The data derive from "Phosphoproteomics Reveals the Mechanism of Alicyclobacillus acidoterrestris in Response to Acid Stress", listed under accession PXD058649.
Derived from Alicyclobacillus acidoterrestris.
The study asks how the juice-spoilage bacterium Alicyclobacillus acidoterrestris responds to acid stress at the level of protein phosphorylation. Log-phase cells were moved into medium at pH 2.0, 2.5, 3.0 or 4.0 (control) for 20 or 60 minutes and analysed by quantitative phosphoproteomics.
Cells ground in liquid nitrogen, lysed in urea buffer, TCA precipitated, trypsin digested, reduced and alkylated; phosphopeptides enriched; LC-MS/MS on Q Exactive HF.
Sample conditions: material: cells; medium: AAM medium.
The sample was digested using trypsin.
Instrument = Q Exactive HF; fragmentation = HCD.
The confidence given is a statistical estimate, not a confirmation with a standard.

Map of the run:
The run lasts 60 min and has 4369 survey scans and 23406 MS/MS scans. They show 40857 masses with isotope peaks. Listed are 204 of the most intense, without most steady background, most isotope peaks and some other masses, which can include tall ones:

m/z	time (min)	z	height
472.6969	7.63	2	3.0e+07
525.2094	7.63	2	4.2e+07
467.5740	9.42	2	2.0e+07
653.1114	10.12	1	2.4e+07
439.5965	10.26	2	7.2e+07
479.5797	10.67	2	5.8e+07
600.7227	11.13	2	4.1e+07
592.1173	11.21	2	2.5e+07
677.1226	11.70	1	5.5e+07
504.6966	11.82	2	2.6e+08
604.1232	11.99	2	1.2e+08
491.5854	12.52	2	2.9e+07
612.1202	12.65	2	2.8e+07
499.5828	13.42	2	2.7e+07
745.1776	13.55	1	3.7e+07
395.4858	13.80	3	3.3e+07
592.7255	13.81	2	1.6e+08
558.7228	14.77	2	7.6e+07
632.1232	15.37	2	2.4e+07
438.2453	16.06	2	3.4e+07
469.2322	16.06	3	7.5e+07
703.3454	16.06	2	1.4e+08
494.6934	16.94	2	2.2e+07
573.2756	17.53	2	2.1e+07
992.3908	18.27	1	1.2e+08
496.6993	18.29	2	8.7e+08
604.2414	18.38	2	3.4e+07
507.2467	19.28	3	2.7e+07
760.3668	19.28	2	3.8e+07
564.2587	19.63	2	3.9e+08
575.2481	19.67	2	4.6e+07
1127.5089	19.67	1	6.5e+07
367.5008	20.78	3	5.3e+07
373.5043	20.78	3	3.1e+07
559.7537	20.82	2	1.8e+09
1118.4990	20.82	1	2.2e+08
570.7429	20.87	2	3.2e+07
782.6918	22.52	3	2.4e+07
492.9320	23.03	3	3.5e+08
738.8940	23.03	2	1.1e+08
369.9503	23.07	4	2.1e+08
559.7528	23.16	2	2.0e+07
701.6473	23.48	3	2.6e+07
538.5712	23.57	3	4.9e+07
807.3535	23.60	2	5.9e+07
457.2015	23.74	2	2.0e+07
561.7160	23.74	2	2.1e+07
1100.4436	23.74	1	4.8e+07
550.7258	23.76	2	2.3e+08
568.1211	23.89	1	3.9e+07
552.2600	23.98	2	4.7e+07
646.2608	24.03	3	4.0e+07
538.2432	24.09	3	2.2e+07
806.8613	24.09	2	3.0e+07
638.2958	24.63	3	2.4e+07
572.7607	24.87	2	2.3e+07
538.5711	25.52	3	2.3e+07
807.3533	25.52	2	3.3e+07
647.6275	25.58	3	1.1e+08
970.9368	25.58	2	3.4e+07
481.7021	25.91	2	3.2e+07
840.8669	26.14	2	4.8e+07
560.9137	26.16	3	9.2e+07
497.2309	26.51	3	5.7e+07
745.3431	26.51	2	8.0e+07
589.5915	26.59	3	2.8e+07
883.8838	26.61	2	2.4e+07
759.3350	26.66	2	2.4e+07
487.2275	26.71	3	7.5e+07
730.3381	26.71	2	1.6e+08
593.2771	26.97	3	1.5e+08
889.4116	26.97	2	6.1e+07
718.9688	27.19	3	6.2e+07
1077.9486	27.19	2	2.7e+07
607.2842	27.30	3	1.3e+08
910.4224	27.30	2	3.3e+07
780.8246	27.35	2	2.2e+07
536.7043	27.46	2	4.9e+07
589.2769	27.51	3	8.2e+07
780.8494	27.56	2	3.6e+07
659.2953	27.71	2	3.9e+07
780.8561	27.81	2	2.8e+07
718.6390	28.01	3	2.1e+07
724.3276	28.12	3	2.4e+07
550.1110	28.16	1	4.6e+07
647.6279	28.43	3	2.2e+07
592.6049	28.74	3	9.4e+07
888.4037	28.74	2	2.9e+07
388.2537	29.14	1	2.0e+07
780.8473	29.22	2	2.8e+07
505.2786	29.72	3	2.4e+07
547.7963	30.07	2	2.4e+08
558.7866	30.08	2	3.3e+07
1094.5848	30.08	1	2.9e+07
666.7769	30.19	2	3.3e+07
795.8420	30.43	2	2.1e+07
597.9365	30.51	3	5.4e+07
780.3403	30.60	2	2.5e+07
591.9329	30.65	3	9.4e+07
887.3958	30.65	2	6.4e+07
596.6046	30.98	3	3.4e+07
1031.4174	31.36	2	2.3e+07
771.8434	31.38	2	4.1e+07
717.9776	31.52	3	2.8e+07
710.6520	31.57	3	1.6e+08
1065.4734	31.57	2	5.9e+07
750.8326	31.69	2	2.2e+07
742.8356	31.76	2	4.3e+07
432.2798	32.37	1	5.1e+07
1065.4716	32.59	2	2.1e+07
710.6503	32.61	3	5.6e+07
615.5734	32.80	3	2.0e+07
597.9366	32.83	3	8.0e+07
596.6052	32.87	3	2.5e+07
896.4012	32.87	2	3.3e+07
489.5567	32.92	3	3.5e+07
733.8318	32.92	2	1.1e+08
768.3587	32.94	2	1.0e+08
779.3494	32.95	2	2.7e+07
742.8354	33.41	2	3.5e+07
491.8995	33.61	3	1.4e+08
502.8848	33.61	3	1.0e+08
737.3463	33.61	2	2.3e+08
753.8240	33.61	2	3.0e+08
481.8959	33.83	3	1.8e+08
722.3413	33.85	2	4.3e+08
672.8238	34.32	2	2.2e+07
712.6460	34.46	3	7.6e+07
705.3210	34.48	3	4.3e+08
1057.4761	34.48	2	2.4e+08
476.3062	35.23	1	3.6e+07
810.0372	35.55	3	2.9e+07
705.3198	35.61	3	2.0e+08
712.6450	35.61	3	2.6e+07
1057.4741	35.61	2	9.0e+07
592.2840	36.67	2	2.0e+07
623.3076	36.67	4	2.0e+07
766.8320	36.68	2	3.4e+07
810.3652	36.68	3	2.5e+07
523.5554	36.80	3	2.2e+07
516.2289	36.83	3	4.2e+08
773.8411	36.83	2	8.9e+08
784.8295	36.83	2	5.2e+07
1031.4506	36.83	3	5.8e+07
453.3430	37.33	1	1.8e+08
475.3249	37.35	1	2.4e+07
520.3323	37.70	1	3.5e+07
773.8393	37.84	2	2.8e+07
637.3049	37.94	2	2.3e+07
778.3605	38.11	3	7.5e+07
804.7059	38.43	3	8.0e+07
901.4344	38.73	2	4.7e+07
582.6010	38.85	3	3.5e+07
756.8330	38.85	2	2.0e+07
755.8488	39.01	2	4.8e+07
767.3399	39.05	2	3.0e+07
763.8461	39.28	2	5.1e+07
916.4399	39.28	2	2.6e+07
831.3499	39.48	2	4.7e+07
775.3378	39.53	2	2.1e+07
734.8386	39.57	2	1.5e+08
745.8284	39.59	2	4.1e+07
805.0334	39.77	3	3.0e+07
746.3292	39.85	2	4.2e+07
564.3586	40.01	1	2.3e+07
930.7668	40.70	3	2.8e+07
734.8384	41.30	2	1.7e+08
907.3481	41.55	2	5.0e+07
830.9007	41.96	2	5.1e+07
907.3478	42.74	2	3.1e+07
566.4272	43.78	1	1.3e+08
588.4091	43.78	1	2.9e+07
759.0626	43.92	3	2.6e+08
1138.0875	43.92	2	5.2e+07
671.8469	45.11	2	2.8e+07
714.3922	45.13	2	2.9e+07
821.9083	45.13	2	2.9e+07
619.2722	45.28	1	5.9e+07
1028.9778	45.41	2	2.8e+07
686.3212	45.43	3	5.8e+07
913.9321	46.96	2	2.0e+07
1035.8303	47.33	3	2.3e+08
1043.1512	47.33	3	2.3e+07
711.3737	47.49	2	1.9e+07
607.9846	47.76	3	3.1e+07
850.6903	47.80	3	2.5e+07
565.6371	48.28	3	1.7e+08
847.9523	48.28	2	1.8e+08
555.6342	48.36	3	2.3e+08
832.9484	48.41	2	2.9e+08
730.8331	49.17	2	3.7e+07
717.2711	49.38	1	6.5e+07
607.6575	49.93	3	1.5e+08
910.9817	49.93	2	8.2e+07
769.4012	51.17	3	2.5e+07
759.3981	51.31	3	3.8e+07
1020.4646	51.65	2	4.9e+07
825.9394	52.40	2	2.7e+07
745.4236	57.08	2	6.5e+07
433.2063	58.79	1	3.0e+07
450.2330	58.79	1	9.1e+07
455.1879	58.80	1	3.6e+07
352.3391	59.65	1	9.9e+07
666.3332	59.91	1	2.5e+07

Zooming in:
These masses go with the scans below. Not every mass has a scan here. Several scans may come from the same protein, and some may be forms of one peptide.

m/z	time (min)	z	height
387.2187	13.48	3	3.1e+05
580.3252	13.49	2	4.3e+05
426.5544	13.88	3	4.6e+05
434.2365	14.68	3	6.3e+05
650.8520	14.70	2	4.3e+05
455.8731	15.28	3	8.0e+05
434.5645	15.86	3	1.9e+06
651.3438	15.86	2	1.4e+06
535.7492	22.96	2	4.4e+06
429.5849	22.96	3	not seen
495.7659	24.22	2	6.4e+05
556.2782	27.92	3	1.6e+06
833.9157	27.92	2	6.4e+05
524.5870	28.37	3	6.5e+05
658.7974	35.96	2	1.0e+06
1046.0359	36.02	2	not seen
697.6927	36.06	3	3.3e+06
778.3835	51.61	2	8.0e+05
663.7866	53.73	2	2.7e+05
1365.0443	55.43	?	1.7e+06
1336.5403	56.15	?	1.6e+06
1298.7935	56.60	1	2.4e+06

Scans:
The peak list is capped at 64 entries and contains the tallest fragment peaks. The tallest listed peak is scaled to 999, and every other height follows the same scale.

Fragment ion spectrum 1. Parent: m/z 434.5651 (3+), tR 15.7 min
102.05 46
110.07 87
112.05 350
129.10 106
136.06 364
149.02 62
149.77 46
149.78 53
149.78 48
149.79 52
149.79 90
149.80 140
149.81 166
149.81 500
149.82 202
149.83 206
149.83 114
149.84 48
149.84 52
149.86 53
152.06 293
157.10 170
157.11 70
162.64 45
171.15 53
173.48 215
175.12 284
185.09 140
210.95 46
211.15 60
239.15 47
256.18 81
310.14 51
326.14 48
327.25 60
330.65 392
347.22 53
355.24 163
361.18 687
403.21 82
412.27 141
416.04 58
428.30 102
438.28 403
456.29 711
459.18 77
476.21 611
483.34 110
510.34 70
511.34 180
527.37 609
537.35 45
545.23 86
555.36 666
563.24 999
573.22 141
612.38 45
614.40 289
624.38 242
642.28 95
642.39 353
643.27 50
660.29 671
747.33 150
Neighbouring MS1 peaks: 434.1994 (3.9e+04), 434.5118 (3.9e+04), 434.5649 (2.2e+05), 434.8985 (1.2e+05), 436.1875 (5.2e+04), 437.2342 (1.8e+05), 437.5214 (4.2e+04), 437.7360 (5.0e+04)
Proposed peptides:
1) RVVTVSPSN[+0.9840]GER, firm
From: Cysteine synthase (cysK, A0A9E6ZHN1)
Annotated peaks:
mz,ion
102.05,immonium E
157.10,internal-SP-CO
157.11,y1-H2O
175.12,y1
185.09,internal-SP
239.15,b2-NH3
256.18,b2
327.25,a3
330.65,y6^2
355.24,b3
361.18,y3
428.30,a4
438.28,b4-H2O
456.29,b4
459.18,y4-NH3
476.21,y4
527.37,a5
537.35,b5-H2O
545.23,y5-H2O
555.36,b5
563.24,y5
614.40,a6
624.38,b6-H2O
642.28,y6-H2O
642.39,b6
643.27,y6-NH3
660.29,y6
747.33,y7

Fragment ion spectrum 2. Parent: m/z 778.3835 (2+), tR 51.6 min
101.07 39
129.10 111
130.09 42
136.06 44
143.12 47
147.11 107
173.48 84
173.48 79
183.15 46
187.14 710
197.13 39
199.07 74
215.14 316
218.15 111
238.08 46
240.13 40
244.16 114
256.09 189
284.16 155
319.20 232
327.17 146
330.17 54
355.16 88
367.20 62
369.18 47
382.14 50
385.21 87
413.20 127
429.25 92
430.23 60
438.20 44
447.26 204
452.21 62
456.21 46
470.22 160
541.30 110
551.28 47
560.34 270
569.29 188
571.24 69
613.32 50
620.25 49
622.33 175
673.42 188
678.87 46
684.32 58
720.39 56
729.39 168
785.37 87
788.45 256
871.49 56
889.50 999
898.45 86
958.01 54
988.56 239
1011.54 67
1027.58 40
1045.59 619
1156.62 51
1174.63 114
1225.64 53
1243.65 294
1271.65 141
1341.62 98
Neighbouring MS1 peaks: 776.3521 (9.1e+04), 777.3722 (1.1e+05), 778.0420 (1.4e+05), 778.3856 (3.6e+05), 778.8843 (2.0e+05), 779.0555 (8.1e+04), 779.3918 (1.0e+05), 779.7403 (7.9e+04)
Proposed peptides:
1) TLS[+79.9663]EGVTDILQTAK, firm
From: Glucose-6-phosphate isomerase (pgi, T0CJK8)
Annotated peaks:
mz,ion
101.07,immonium Q
129.10,y1-H2O
130.09,y1-NH3
147.11,y1
187.14,a2
197.13,b2-H2O
215.14,b2
218.15,y2
284.16,b3-H3PO4
319.20,y3
330.17,internal-TDI
382.14,b3
413.20,b4-H3PO4
429.25,y4-H2O
430.23,y4-NH3
447.26,y4
470.22,b5-H3PO4
560.34,y5
569.29,b6-H3PO4
622.33,y12-H3PO4^2
673.42,y6
678.87,y13-H3PO4^2
729.39,parent-H3PO4^2
785.37,b8-H3PO4
788.45,y7
871.49,y8-H2O
889.50,y8
898.45,b9-H3PO4
988.56,y9
1011.54,b10-H3PO4
1027.58,y10-H2O
1045.59,y10
1156.62,y11-H2O
1174.63,y11
1243.65,y12-H3PO4
1341.62,y12

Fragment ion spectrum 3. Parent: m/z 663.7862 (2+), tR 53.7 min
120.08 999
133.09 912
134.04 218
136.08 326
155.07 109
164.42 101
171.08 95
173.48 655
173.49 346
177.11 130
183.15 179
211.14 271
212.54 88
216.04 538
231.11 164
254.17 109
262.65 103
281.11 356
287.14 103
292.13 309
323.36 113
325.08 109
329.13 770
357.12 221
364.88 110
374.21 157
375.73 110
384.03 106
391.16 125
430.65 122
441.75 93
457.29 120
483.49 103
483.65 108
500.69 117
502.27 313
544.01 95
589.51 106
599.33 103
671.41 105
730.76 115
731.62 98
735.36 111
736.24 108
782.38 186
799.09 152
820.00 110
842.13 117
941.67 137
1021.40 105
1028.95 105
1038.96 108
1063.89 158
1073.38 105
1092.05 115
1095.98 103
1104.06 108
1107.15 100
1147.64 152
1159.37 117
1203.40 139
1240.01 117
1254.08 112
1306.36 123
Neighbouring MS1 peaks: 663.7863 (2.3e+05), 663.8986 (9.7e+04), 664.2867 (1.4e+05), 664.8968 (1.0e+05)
Proposed peptides:
1) YLST[+79.9663]PLYQFD, fair
2) YLS[+79.9663]TPLYQFD, speculative
From: Cysteine synthase (cysK, A0A9E6ZHN1)
Annotated peaks (best match):
mz,ion
120.08,immonium F
134.04,y1
136.08,immonium Y
281.11,y2
391.16,y3-H2O
782.38,y6

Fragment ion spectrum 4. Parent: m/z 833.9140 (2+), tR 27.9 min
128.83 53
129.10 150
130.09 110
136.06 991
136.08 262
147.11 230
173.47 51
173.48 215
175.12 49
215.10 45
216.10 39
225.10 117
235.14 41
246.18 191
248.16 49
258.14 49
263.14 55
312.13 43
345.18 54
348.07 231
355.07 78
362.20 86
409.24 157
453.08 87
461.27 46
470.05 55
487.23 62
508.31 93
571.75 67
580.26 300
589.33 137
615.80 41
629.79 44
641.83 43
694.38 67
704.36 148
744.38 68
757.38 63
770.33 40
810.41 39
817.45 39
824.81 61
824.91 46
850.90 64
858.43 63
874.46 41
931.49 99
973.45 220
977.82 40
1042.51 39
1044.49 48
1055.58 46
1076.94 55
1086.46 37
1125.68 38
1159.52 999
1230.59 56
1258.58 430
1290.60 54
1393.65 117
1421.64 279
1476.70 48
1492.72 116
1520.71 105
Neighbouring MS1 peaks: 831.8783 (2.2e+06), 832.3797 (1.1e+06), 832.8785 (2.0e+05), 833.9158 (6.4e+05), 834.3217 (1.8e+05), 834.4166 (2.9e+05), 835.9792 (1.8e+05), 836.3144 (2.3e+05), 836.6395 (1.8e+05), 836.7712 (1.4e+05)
Proposed peptides:
1) LRNMTGANDADVYVK, firm
From: Cysteine synthase (cysK, A0A9E6ZHN1)
Annotated peaks:
mz,ion
129.10,y1-H2O
130.09,y1-NH3
136.08,immonium Y
147.11,y1
215.10,internal-DV
235.14,internal-VY-CO
246.18,y2
263.14,internal-VY
409.24,y3
487.23,b9^2
508.31,y4
571.75,b11-NH3^2
580.26,b11^2
629.79,b12^2
694.38,y6
744.38,b7
824.91,parent-H2O^2
858.43,b8
973.45,b9
1044.49,b10
1159.52,b11
1230.59,a12
1258.58,b12
1393.65,a13
1421.64,b13
1492.72,a14
1520.71,b14

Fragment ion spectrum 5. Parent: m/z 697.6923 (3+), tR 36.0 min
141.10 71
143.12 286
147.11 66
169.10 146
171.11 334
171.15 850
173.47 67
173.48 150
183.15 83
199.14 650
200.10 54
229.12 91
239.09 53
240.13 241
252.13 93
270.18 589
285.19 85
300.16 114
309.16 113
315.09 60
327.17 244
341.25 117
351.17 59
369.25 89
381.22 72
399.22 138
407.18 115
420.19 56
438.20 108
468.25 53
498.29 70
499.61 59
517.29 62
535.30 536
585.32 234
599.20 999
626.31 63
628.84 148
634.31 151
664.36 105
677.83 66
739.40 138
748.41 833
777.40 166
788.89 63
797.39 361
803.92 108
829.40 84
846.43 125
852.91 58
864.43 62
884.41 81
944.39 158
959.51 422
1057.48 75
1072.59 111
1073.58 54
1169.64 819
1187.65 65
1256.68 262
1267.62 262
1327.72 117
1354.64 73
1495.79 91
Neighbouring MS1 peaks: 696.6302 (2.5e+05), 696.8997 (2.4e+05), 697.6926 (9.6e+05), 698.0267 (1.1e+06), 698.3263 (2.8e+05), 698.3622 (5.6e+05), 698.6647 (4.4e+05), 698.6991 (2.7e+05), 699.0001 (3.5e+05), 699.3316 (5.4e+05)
Proposed peptides:
1) VVAVEPAASPILS[+79.9663]GGQPGPHK, firm
From: Cysteine synthase (cysK, A0A9E6ZHN1)
Annotated peaks:
mz,ion
141.10,internal-PA-CO
143.12,internal-VA-CO
147.11,y1
169.10,internal-PA
171.11,internal-VA
171.15,a2
199.14,b2
229.12,internal-VE
240.13,internal-PAA
252.13,internal-PGP
270.18,b3
300.16,internal-AVE
327.17,internal-PAAS
341.25,a4
369.25,b4
381.22,y3
399.22,internal-VAVE
498.29,b5
535.30,y5
585.32,y12-H3PO4^2
628.84,y13-H3PO4^2
634.31,y12^2
664.36,y14-H3PO4^2
677.83,y13^2
748.41,y16-H3PO4^2
777.40,y8
797.39,y16^2
846.43,y9-H3PO4
852.91,y17-H2O^2
944.39,y9
959.51,y10-H3PO4
1057.48,y10
1072.59,y11-H3PO4
1169.64,y12-H3PO4
1256.68,y13-H3PO4
1267.62,y12
1327.72,y14-H3PO4
1354.64,y13
1495.79,y16-H3PO4

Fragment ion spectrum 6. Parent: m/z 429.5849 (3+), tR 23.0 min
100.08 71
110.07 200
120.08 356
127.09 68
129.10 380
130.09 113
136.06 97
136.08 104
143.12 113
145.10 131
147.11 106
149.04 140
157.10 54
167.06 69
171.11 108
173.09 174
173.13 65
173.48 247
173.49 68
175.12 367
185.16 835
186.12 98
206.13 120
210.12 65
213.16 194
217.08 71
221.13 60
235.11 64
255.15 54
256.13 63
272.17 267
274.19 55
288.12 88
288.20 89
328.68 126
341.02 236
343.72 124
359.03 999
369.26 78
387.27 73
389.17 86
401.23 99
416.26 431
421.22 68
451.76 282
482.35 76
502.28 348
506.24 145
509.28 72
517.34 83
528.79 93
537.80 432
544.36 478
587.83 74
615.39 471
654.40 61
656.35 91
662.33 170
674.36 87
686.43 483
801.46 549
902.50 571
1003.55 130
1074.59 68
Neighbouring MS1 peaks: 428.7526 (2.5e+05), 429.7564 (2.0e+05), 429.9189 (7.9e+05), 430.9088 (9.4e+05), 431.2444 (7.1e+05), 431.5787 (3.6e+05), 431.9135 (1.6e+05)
Proposed peptides:
1) IVATTDAAKGALR, firm
From: Glucose-6-phosphate isomerase (pgi, T0CJK8)
Annotated peaks:
mz,ion
143.12,internal-VA-CO
145.10,internal-AT-CO
171.11,internal-VA
173.09,internal-AT
175.12,y1
185.16,a2
186.12,internal-KG
213.16,b2
217.08,internal-TD
288.12,internal-TDA
288.20,y2
343.72,y7^2
389.17,internal-ATTD
401.23,y8^2
416.26,y4
451.76,y9^2
502.28,y10^2
528.79,y11-H2O^2
537.80,y11^2
544.36,y5
615.39,y6
686.43,y7
801.46,y8
902.50,y9
1003.55,y10
1074.59,y11

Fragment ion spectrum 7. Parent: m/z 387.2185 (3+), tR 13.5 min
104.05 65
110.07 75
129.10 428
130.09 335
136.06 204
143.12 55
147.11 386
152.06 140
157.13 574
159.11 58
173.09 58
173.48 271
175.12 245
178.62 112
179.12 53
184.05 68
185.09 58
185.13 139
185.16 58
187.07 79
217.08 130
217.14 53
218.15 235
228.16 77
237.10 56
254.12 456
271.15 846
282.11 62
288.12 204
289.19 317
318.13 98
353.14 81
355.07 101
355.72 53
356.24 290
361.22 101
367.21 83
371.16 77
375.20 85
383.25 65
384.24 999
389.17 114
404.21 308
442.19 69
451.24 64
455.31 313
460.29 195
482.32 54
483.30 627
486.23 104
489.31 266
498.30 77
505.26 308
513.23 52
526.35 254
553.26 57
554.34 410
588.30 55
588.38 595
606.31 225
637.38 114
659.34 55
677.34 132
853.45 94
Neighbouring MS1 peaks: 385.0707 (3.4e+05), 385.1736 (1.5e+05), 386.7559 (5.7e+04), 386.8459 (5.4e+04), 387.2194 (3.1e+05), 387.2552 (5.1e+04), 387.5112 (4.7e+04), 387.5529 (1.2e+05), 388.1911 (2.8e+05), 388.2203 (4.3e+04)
Proposed peptides:
1) NRIVATTDAAK, firm
From: Glucose-6-phosphate isomerase (pgi, T0CJK8)
Annotated peaks:
mz,ion
129.10,y1-H2O
130.09,y1-NH3
147.11,y1
173.09,internal-AT
187.07,internal-DA
217.08,internal-TD
218.15,y2
254.12,b2-NH3
271.15,b2
288.12,internal-TDA
289.19,y3
318.13,internal-TTD
356.24,a3
367.21,b3-NH3
384.24,b3
389.17,internal-ATTD
404.21,y4
455.31,a4
483.30,b4
505.26,y5
526.35,a5
554.34,b5
588.30,y6-H2O
606.31,y6
637.38,b6-H2O
659.34,y7-H2O
677.34,y7
853.45,b8-H2O

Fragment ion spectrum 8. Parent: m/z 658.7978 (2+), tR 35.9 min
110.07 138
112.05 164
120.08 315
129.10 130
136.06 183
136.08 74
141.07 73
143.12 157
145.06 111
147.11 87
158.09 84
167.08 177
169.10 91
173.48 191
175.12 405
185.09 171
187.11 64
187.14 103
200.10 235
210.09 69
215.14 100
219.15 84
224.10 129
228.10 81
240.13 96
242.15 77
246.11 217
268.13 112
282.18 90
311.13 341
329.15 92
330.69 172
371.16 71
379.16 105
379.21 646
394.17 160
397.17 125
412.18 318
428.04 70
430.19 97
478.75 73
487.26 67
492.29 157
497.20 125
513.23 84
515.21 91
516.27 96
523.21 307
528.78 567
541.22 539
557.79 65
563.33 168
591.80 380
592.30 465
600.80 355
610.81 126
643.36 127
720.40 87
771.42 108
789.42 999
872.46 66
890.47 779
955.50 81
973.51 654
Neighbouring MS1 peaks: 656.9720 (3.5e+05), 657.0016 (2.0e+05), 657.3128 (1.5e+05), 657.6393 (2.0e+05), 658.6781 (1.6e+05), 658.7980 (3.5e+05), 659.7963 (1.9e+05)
Proposed peptides:
1) SGTT[+79.9663]TEPAIGFR, good
From: Glucose-6-phosphate isomerase (pgi, T0CJK8)
Annotated peaks:
mz,ion
120.08,immonium F
145.06,b2
158.09,y1-NH3
169.10,internal-PA
175.12,y1
228.10,b3-H2O
242.15,internal-AIG
246.11,b3
282.18,internal-PAI
329.15,b4-H3PO4
330.69,y6^2
379.21,y3
430.19,b5-H3PO4
487.26,y9-H3PO4^2
492.29,y4
563.33,y5
643.36,y6-NH3
771.42,y7-H2O
789.42,y7
872.46,y8-H2O
890.47,y8
973.51,y9-H3PO4

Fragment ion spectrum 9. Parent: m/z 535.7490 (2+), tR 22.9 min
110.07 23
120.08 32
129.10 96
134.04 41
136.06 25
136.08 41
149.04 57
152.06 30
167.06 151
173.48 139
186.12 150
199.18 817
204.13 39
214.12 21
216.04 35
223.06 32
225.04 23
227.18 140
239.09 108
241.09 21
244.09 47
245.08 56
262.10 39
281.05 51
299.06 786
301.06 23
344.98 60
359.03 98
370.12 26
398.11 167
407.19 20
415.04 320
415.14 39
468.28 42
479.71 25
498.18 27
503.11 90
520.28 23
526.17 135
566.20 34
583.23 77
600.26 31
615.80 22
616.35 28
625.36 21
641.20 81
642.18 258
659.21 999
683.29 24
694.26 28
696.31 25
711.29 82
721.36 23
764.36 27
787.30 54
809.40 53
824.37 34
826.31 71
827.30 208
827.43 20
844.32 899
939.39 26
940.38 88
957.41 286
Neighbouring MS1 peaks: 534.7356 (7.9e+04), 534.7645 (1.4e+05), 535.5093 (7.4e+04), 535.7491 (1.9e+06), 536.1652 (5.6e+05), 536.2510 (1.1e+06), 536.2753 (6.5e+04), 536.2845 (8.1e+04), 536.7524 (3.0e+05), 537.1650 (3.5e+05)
Proposed peptides:
1) LLGKPGY[+79.9663]QD, firm
From: Glucose-6-phosphate isomerase (pgi, T0CJK8)
Annotated peaks:
mz,ion
134.04,y1
136.08,immonium Y
186.12,internal-GK
199.18,a2
216.04,immonium Y(ph)
227.18,b2
244.09,y2-H2O
245.08,y2-NH3
262.10,y2
301.06,internal-GY[+79.9663]
398.11,internal-PGY[+79.9663]
526.17,internal-PGY[+79.9663]Q
641.20,y5-H2O
642.18,y5-NH3
659.21,y5
787.30,y6
809.40,b7
826.31,y7-H2O
827.30,y7-NH3
844.32,y7
939.39,y8-H2O
940.38,y8-NH3
957.41,y8

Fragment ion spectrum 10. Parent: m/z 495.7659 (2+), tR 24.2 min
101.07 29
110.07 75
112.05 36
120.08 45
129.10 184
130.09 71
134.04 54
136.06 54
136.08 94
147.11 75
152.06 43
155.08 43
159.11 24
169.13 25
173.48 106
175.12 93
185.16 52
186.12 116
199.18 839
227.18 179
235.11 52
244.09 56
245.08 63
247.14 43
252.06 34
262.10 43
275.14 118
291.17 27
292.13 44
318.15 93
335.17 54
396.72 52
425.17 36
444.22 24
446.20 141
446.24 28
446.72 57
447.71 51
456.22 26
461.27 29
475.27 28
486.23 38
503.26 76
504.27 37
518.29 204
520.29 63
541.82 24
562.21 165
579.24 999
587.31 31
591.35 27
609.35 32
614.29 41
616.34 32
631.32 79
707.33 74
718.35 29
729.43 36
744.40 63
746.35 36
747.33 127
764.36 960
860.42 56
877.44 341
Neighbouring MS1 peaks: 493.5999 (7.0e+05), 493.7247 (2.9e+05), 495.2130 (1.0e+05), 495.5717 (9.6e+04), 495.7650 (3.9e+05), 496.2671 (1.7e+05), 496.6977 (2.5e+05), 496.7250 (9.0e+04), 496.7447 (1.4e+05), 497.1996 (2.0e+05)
Compared with scan 9, the neutral mass is about 79.97 Da lighter. The peaks in common include that scan's b2, y1 and y2. Shifted by that mass: that scan's b7 to 729.43, y5 to 579.24, y6 to 707.33, y7 to 764.36, y8 to 877.44.
Proposed peptides:
1) LLGKPGYQD, firm
From: Glucose-6-phosphate isomerase (pgi, T0CJK8)
Annotated peaks:
mz,ion
101.07,immonium Q
134.04,y1
136.08,immonium Y
155.08,internal-PG
186.12,internal-GK
199.18,a2
227.18,b2
244.09,y2-H2O
245.08,y2-NH3
262.10,y2
292.13,internal-YQ
318.15,internal-PGY
425.17,y3
446.20,internal-PGYQ
446.24,internal-KPGY
562.21,y5-NH3
579.24,y5
707.33,y6
729.43,b7
746.35,y7-H2O
747.33,y7-NH3
764.36,y7
860.42,y8-NH3
877.44,y8

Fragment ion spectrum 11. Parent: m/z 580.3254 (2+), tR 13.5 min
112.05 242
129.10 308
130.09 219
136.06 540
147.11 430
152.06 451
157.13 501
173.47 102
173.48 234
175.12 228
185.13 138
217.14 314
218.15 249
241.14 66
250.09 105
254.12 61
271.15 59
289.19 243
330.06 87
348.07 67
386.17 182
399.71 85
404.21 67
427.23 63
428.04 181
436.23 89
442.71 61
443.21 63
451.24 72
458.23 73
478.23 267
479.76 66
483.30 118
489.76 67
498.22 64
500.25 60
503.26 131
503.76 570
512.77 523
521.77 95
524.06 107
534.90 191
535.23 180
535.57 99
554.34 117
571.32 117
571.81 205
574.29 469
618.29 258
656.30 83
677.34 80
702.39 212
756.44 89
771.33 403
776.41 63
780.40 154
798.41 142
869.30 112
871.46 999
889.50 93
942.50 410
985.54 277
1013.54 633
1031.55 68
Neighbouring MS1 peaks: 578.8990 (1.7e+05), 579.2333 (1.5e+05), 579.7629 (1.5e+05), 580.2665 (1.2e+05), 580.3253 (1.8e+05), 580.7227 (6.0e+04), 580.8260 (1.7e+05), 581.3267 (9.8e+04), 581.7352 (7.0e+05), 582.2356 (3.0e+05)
The same neutral mass as scan 7, in a different charge state and at about the same time. Recurring here: scan 7's b2, b4, b5, y1, y2, y3, y4 and y7.
Proposed peptides:
1) NRIVATTDAAK, firm
From: Glucose-6-phosphate isomerase (pgi, T0CJK8)
Annotated peaks:
mz,ion
129.10,y1-H2O
130.09,y1-NH3
147.11,y1
218.15,y2
254.12,b2-NH3
271.15,b2
289.19,y3
404.21,y4
427.23,b8-H2O^2
436.23,b8^2
483.30,b4
554.34,b5
571.32,parent-H2O^2
571.81,parent-NH3^2
677.34,y7
756.44,b7
776.41,y8
871.46,b8
889.50,y9
942.50,b9
985.54,a10
1013.54,b10

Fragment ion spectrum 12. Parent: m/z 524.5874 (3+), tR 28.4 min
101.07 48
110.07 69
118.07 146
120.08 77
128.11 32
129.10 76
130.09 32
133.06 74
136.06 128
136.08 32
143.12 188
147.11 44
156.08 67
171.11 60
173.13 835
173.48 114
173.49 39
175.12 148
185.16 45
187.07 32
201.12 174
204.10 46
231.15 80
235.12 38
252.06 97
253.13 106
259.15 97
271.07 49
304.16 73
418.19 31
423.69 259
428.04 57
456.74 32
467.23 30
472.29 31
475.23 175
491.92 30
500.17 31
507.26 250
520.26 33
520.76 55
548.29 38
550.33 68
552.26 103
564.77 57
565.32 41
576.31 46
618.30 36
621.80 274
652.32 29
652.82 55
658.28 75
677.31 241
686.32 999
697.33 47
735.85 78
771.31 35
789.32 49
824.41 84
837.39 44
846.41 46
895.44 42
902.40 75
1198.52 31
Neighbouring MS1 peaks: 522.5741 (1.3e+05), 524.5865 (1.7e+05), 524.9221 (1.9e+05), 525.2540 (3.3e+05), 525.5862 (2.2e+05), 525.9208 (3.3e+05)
Proposed peptides:
1) TVENDTAFEYARR, firm
From: Cysteine synthase (cysK, A0A9E6ZHN1)
Annotated peaks:
mz,ion
120.08,immonium F
136.08,immonium Y
173.13,a2
175.12,y1
201.12,b2
456.74,y7^2
507.26,y8^2
548.29,y4-NH3
564.77,y9^2
565.32,y4
621.80,y10^2
677.31,y11-H2O^2
686.32,y11^2
735.85,y12^2
824.41,y6-NH3
895.44,y7-NH3

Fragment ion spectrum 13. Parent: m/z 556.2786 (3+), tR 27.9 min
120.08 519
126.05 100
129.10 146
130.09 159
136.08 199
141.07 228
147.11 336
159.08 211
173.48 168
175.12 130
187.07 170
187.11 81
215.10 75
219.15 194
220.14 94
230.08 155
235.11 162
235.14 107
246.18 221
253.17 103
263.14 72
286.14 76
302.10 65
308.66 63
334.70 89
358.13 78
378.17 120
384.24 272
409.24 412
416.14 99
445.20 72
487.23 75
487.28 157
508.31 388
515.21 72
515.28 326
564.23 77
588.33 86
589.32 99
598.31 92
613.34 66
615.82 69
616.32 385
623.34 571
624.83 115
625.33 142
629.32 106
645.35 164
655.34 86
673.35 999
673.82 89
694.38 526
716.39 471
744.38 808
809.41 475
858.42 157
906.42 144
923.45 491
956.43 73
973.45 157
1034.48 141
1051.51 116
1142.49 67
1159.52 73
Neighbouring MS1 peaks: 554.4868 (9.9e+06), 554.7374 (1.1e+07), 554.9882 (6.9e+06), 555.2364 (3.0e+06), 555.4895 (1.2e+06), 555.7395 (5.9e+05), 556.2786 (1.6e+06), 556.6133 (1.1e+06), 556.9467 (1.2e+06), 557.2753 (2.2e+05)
Same neutral mass as scan 4, in a different charge state and at about the same time. Shared peaks include scan 4's b9, b9^2, b11, y1, y2, y3, y4 and y6.
Proposed peptides:
1) LRNMTGANDADVYVK, firm
From: Cysteine synthase (cysK, A0A9E6ZHN1)
Annotated peaks:
mz,ion
129.10,y1-H2O
130.09,y1-NH3
136.08,immonium Y
141.07,internal-TG-H2O
147.11,y1
159.08,internal-TG
187.07,internal-DA
187.11,internal-DV-CO
215.10,internal-DV
230.08,internal-ND
235.14,internal-VY-CO
246.18,y2
253.17,b2-NH3
263.14,internal-VY
286.14,internal-ADV
302.10,internal-DAD
308.66,b5^2
358.13,internal-GAND
378.17,internal-DVY
384.24,b3
409.24,y3
416.14,internal-NDAD
487.23,b9^2
487.28,a4
508.31,y4
515.28,b4
588.33,a5
598.31,b5-H2O
616.32,b5
623.34,y5
645.35,a6
655.34,b6-H2O
673.35,b6
694.38,y6
716.39,a7
744.38,b7
809.41,y7
858.42,b8
906.42,y8-NH3
923.45,y8
956.43,b9-NH3
973.45,b9
1034.48,y10-NH3
1051.51,y10
1142.49,b11-NH3
1159.52,b11

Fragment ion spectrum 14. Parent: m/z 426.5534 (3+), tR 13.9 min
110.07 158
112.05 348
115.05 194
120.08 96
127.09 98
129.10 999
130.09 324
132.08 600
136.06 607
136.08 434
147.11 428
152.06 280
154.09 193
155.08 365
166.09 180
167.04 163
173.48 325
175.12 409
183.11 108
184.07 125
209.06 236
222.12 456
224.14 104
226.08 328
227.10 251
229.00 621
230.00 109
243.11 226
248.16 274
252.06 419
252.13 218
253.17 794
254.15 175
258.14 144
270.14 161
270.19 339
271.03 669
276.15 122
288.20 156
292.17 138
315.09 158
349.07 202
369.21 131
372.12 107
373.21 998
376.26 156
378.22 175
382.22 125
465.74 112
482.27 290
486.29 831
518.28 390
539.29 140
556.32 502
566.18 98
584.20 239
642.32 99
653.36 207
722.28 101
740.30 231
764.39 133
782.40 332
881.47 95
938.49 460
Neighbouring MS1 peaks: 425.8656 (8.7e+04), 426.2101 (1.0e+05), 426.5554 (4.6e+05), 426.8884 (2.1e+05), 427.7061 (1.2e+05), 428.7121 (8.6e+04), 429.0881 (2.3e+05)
Proposed peptides:
1) NQPGVENYKTK, firm
From: Glucose-6-phosphate isomerase (pgi, T0CJK8)
Annotated peaks:
mz,ion
129.10,y1-H2O
130.09,y1-NH3
136.08,immonium Y
147.11,y1
226.08,b2-NH3
243.11,b2
248.16,y2
254.15,internal-PGV
376.26,y3
518.28,y9^2
653.36,y5
764.39,y6-H2O
782.40,y6
881.47,y7
938.49,y8

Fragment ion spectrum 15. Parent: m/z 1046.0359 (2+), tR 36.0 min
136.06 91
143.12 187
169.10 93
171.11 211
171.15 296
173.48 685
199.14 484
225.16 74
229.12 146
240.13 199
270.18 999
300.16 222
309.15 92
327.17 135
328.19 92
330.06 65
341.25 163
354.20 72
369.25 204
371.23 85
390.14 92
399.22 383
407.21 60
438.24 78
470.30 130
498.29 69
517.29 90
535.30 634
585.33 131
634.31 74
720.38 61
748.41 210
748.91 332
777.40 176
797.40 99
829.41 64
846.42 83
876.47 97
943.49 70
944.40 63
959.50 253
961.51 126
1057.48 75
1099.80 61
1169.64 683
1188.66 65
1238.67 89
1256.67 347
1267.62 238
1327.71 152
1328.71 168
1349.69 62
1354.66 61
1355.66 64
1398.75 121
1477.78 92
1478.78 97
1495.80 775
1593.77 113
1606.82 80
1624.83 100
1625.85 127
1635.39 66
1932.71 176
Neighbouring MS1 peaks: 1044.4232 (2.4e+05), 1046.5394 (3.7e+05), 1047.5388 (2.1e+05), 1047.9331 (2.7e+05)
The same neutral mass as scan 5, at another charge and at about the same time. Shared peaks include that scan's y5, y8, y9, y10, y12, y12^2, y13 and y16^2.
Proposed peptides:
1) VVAVEPAASPILS[+79.9663]GGQPGPHK, firm
From: Cysteine synthase (cysK, A0A9E6ZHN1)
Annotated peaks:
mz,ion
143.12,internal-VA-CO
169.10,internal-PA
171.11,internal-VA
171.15,a2
199.14,b2
229.12,internal-VE
240.13,internal-PAA
270.18,b3
300.16,internal-AVE
327.17,internal-PAAS
341.25,a4
369.25,b4
399.22,internal-VAVE
438.24,y4
470.30,a5
498.29,b5
535.30,y5
585.33,y12-H3PO4^2
634.31,y12^2
720.38,y7
748.41,y16-H3PO4^2
748.91,y16-H3PO4^2 isotope
777.40,y8
797.40,y16^2
846.42,y9-H3PO4
944.40,y9
959.50,y10-H3PO4
1057.48,y10
1169.64,y12-H3PO4
1256.67,y13-H3PO4
1267.62,y12
1327.71,y14-H3PO4
1328.71,y14-H3PO4 isotope
1354.66,y13
1355.66,y13 isotope
1398.75,y15-H3PO4
1495.80,y16-H3PO4
1593.77,y16

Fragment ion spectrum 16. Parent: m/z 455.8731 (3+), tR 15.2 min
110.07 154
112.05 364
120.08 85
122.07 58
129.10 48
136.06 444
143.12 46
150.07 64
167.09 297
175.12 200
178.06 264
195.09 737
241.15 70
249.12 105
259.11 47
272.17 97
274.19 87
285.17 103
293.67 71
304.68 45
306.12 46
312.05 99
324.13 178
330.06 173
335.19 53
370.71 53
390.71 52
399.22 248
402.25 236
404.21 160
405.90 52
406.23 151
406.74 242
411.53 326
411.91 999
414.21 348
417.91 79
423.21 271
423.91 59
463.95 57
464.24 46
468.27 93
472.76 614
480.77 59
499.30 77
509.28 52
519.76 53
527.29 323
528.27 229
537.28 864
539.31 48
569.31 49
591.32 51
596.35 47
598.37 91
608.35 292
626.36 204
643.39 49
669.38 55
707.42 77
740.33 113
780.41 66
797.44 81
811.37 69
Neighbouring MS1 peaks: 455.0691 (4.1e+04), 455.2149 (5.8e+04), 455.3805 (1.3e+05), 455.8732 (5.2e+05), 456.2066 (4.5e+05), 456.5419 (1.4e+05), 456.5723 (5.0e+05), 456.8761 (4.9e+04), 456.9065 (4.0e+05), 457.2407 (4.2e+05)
Proposed peptides:
1) GHEFGAT[+79.9663]TGRPR, good
From: Adenylosuccinate synthetase (purA, T0BXL3)
Annotated peaks:
mz,ion
110.07,immonium H
120.08,immonium F
167.09,a2
175.12,y1
195.09,b2
272.17,y2
293.67,y5^2
306.12,b3-H2O
324.13,b3
335.19,y6-H3PO4^2
370.71,y7-H3PO4^2
399.22,y8-H3PO4^2
423.21,parent-H3PO4^3
468.27,y4-NH3
472.76,y9-H3PO4^2
537.28,y10-H3PO4^2
569.31,y5-NH3
669.38,y6-H3PO4
797.44,y8-H3PO4

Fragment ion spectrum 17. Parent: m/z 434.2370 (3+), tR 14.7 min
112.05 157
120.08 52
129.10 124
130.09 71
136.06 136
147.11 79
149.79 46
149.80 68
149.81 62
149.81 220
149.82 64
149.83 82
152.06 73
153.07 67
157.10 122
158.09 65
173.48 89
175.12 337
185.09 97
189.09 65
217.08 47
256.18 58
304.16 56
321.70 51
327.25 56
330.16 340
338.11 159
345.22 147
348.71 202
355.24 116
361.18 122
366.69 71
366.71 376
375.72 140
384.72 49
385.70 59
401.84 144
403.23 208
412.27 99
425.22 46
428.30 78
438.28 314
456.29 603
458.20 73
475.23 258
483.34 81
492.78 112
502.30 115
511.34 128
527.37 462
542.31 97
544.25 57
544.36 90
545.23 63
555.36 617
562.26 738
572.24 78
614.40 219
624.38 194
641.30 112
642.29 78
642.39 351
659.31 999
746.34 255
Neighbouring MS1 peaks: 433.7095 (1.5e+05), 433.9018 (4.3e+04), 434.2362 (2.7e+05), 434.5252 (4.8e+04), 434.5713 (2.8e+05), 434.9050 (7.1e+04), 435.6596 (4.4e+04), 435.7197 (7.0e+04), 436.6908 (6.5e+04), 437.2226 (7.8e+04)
Relative to scan 1, this peptide measures about 0.98 Da lighter. Recurring here: that scan's b2, b3, b4, b5, b6, y1 and y3. Moved by the same mass, divided by the ion's charge: that scan's y4 to 475.23, y5 to 562.26, y6 to 659.31, y6^2 to 330.16, y7 to 746.34.
Proposed peptides:
1) RVVTVSPSNGER, firm
From: Cysteine synthase (cysK, A0A9E6ZHN1)
Annotated peaks:
mz,ion
120.08,b2-NH3^2
157.10,internal-SP-CO
158.09,y1-NH3
175.12,y1
185.09,internal-SP
256.18,b2
304.16,y2
321.70,b6^2
327.25,a3
330.16,y6^2
355.24,b3
361.18,y3
428.30,a4
438.28,b4-H2O
456.29,b4
458.20,y4-NH3
475.23,y4
527.37,a5
544.25,y5-H2O
545.23,y5-NH3
555.36,b5
562.26,y5
614.40,a6
624.38,b6-H2O
641.30,y6-H2O
642.39,b6
659.31,y6
746.34,y7

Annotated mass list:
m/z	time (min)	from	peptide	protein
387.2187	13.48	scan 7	NRIVATTDAAK	pgi
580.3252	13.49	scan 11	NRIVATTDAAK	pgi
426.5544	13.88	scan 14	NQPGVENYKTK	pgi
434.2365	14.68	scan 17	RVVTVSPSNGER	cysK
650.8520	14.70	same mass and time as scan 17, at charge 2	RVVTVSPSNGER	cysK
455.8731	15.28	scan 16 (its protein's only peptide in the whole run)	GHEFGAT[+79.9663]TGRPR	purA (rests on one peptide)
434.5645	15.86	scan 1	RVVTVSPSN[+0.9840]GER	cysK
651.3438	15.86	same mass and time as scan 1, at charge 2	RVVTVSPSN[+0.9840]GER	cysK
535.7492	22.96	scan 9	LLGKPGY[+79.9663]QD	pgi
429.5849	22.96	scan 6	IVATTDAAKGALR	pgi
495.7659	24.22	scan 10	LLGKPGYQD	pgi
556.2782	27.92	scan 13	LRNMTGANDADVYVK	cysK
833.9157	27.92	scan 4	LRNMTGANDADVYVK	cysK
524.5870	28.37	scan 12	TVENDTAFEYARR	cysK
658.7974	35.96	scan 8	SGTT[+79.9663]TEPAIGFR	pgi
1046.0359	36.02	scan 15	VVAVEPAASPILS[+79.9663]GGQPGPHK	cysK
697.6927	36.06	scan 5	VVAVEPAASPILS[+79.9663]GGQPGPHK	cysK
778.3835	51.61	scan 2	TLS[+79.9663]EGVTDILQTAK	pgi
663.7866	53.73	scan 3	YLST[+79.9663]PLYQFD (site uncertain)	cysK
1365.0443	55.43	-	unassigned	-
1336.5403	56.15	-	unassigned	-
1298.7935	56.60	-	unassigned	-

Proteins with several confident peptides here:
- Scans 1, 3, 4, 5, 12, 13, 15 and 17: 5 peptides of Cysteine synthase (cysK, A0A9E6ZHN1). These scans cover residues 21-35, 200-220, 243-255 and 287-308 of its 308 residues.
- Scans 2, 6, 7, 8, 9, 10, 11 and 14: 6 peptides of Glucose-6-phosphate isomerase (pgi, T0CJK8). These scans cover residues 52-65, 143-154, 171-185, 415-425 and 429-437 of its 437 residues.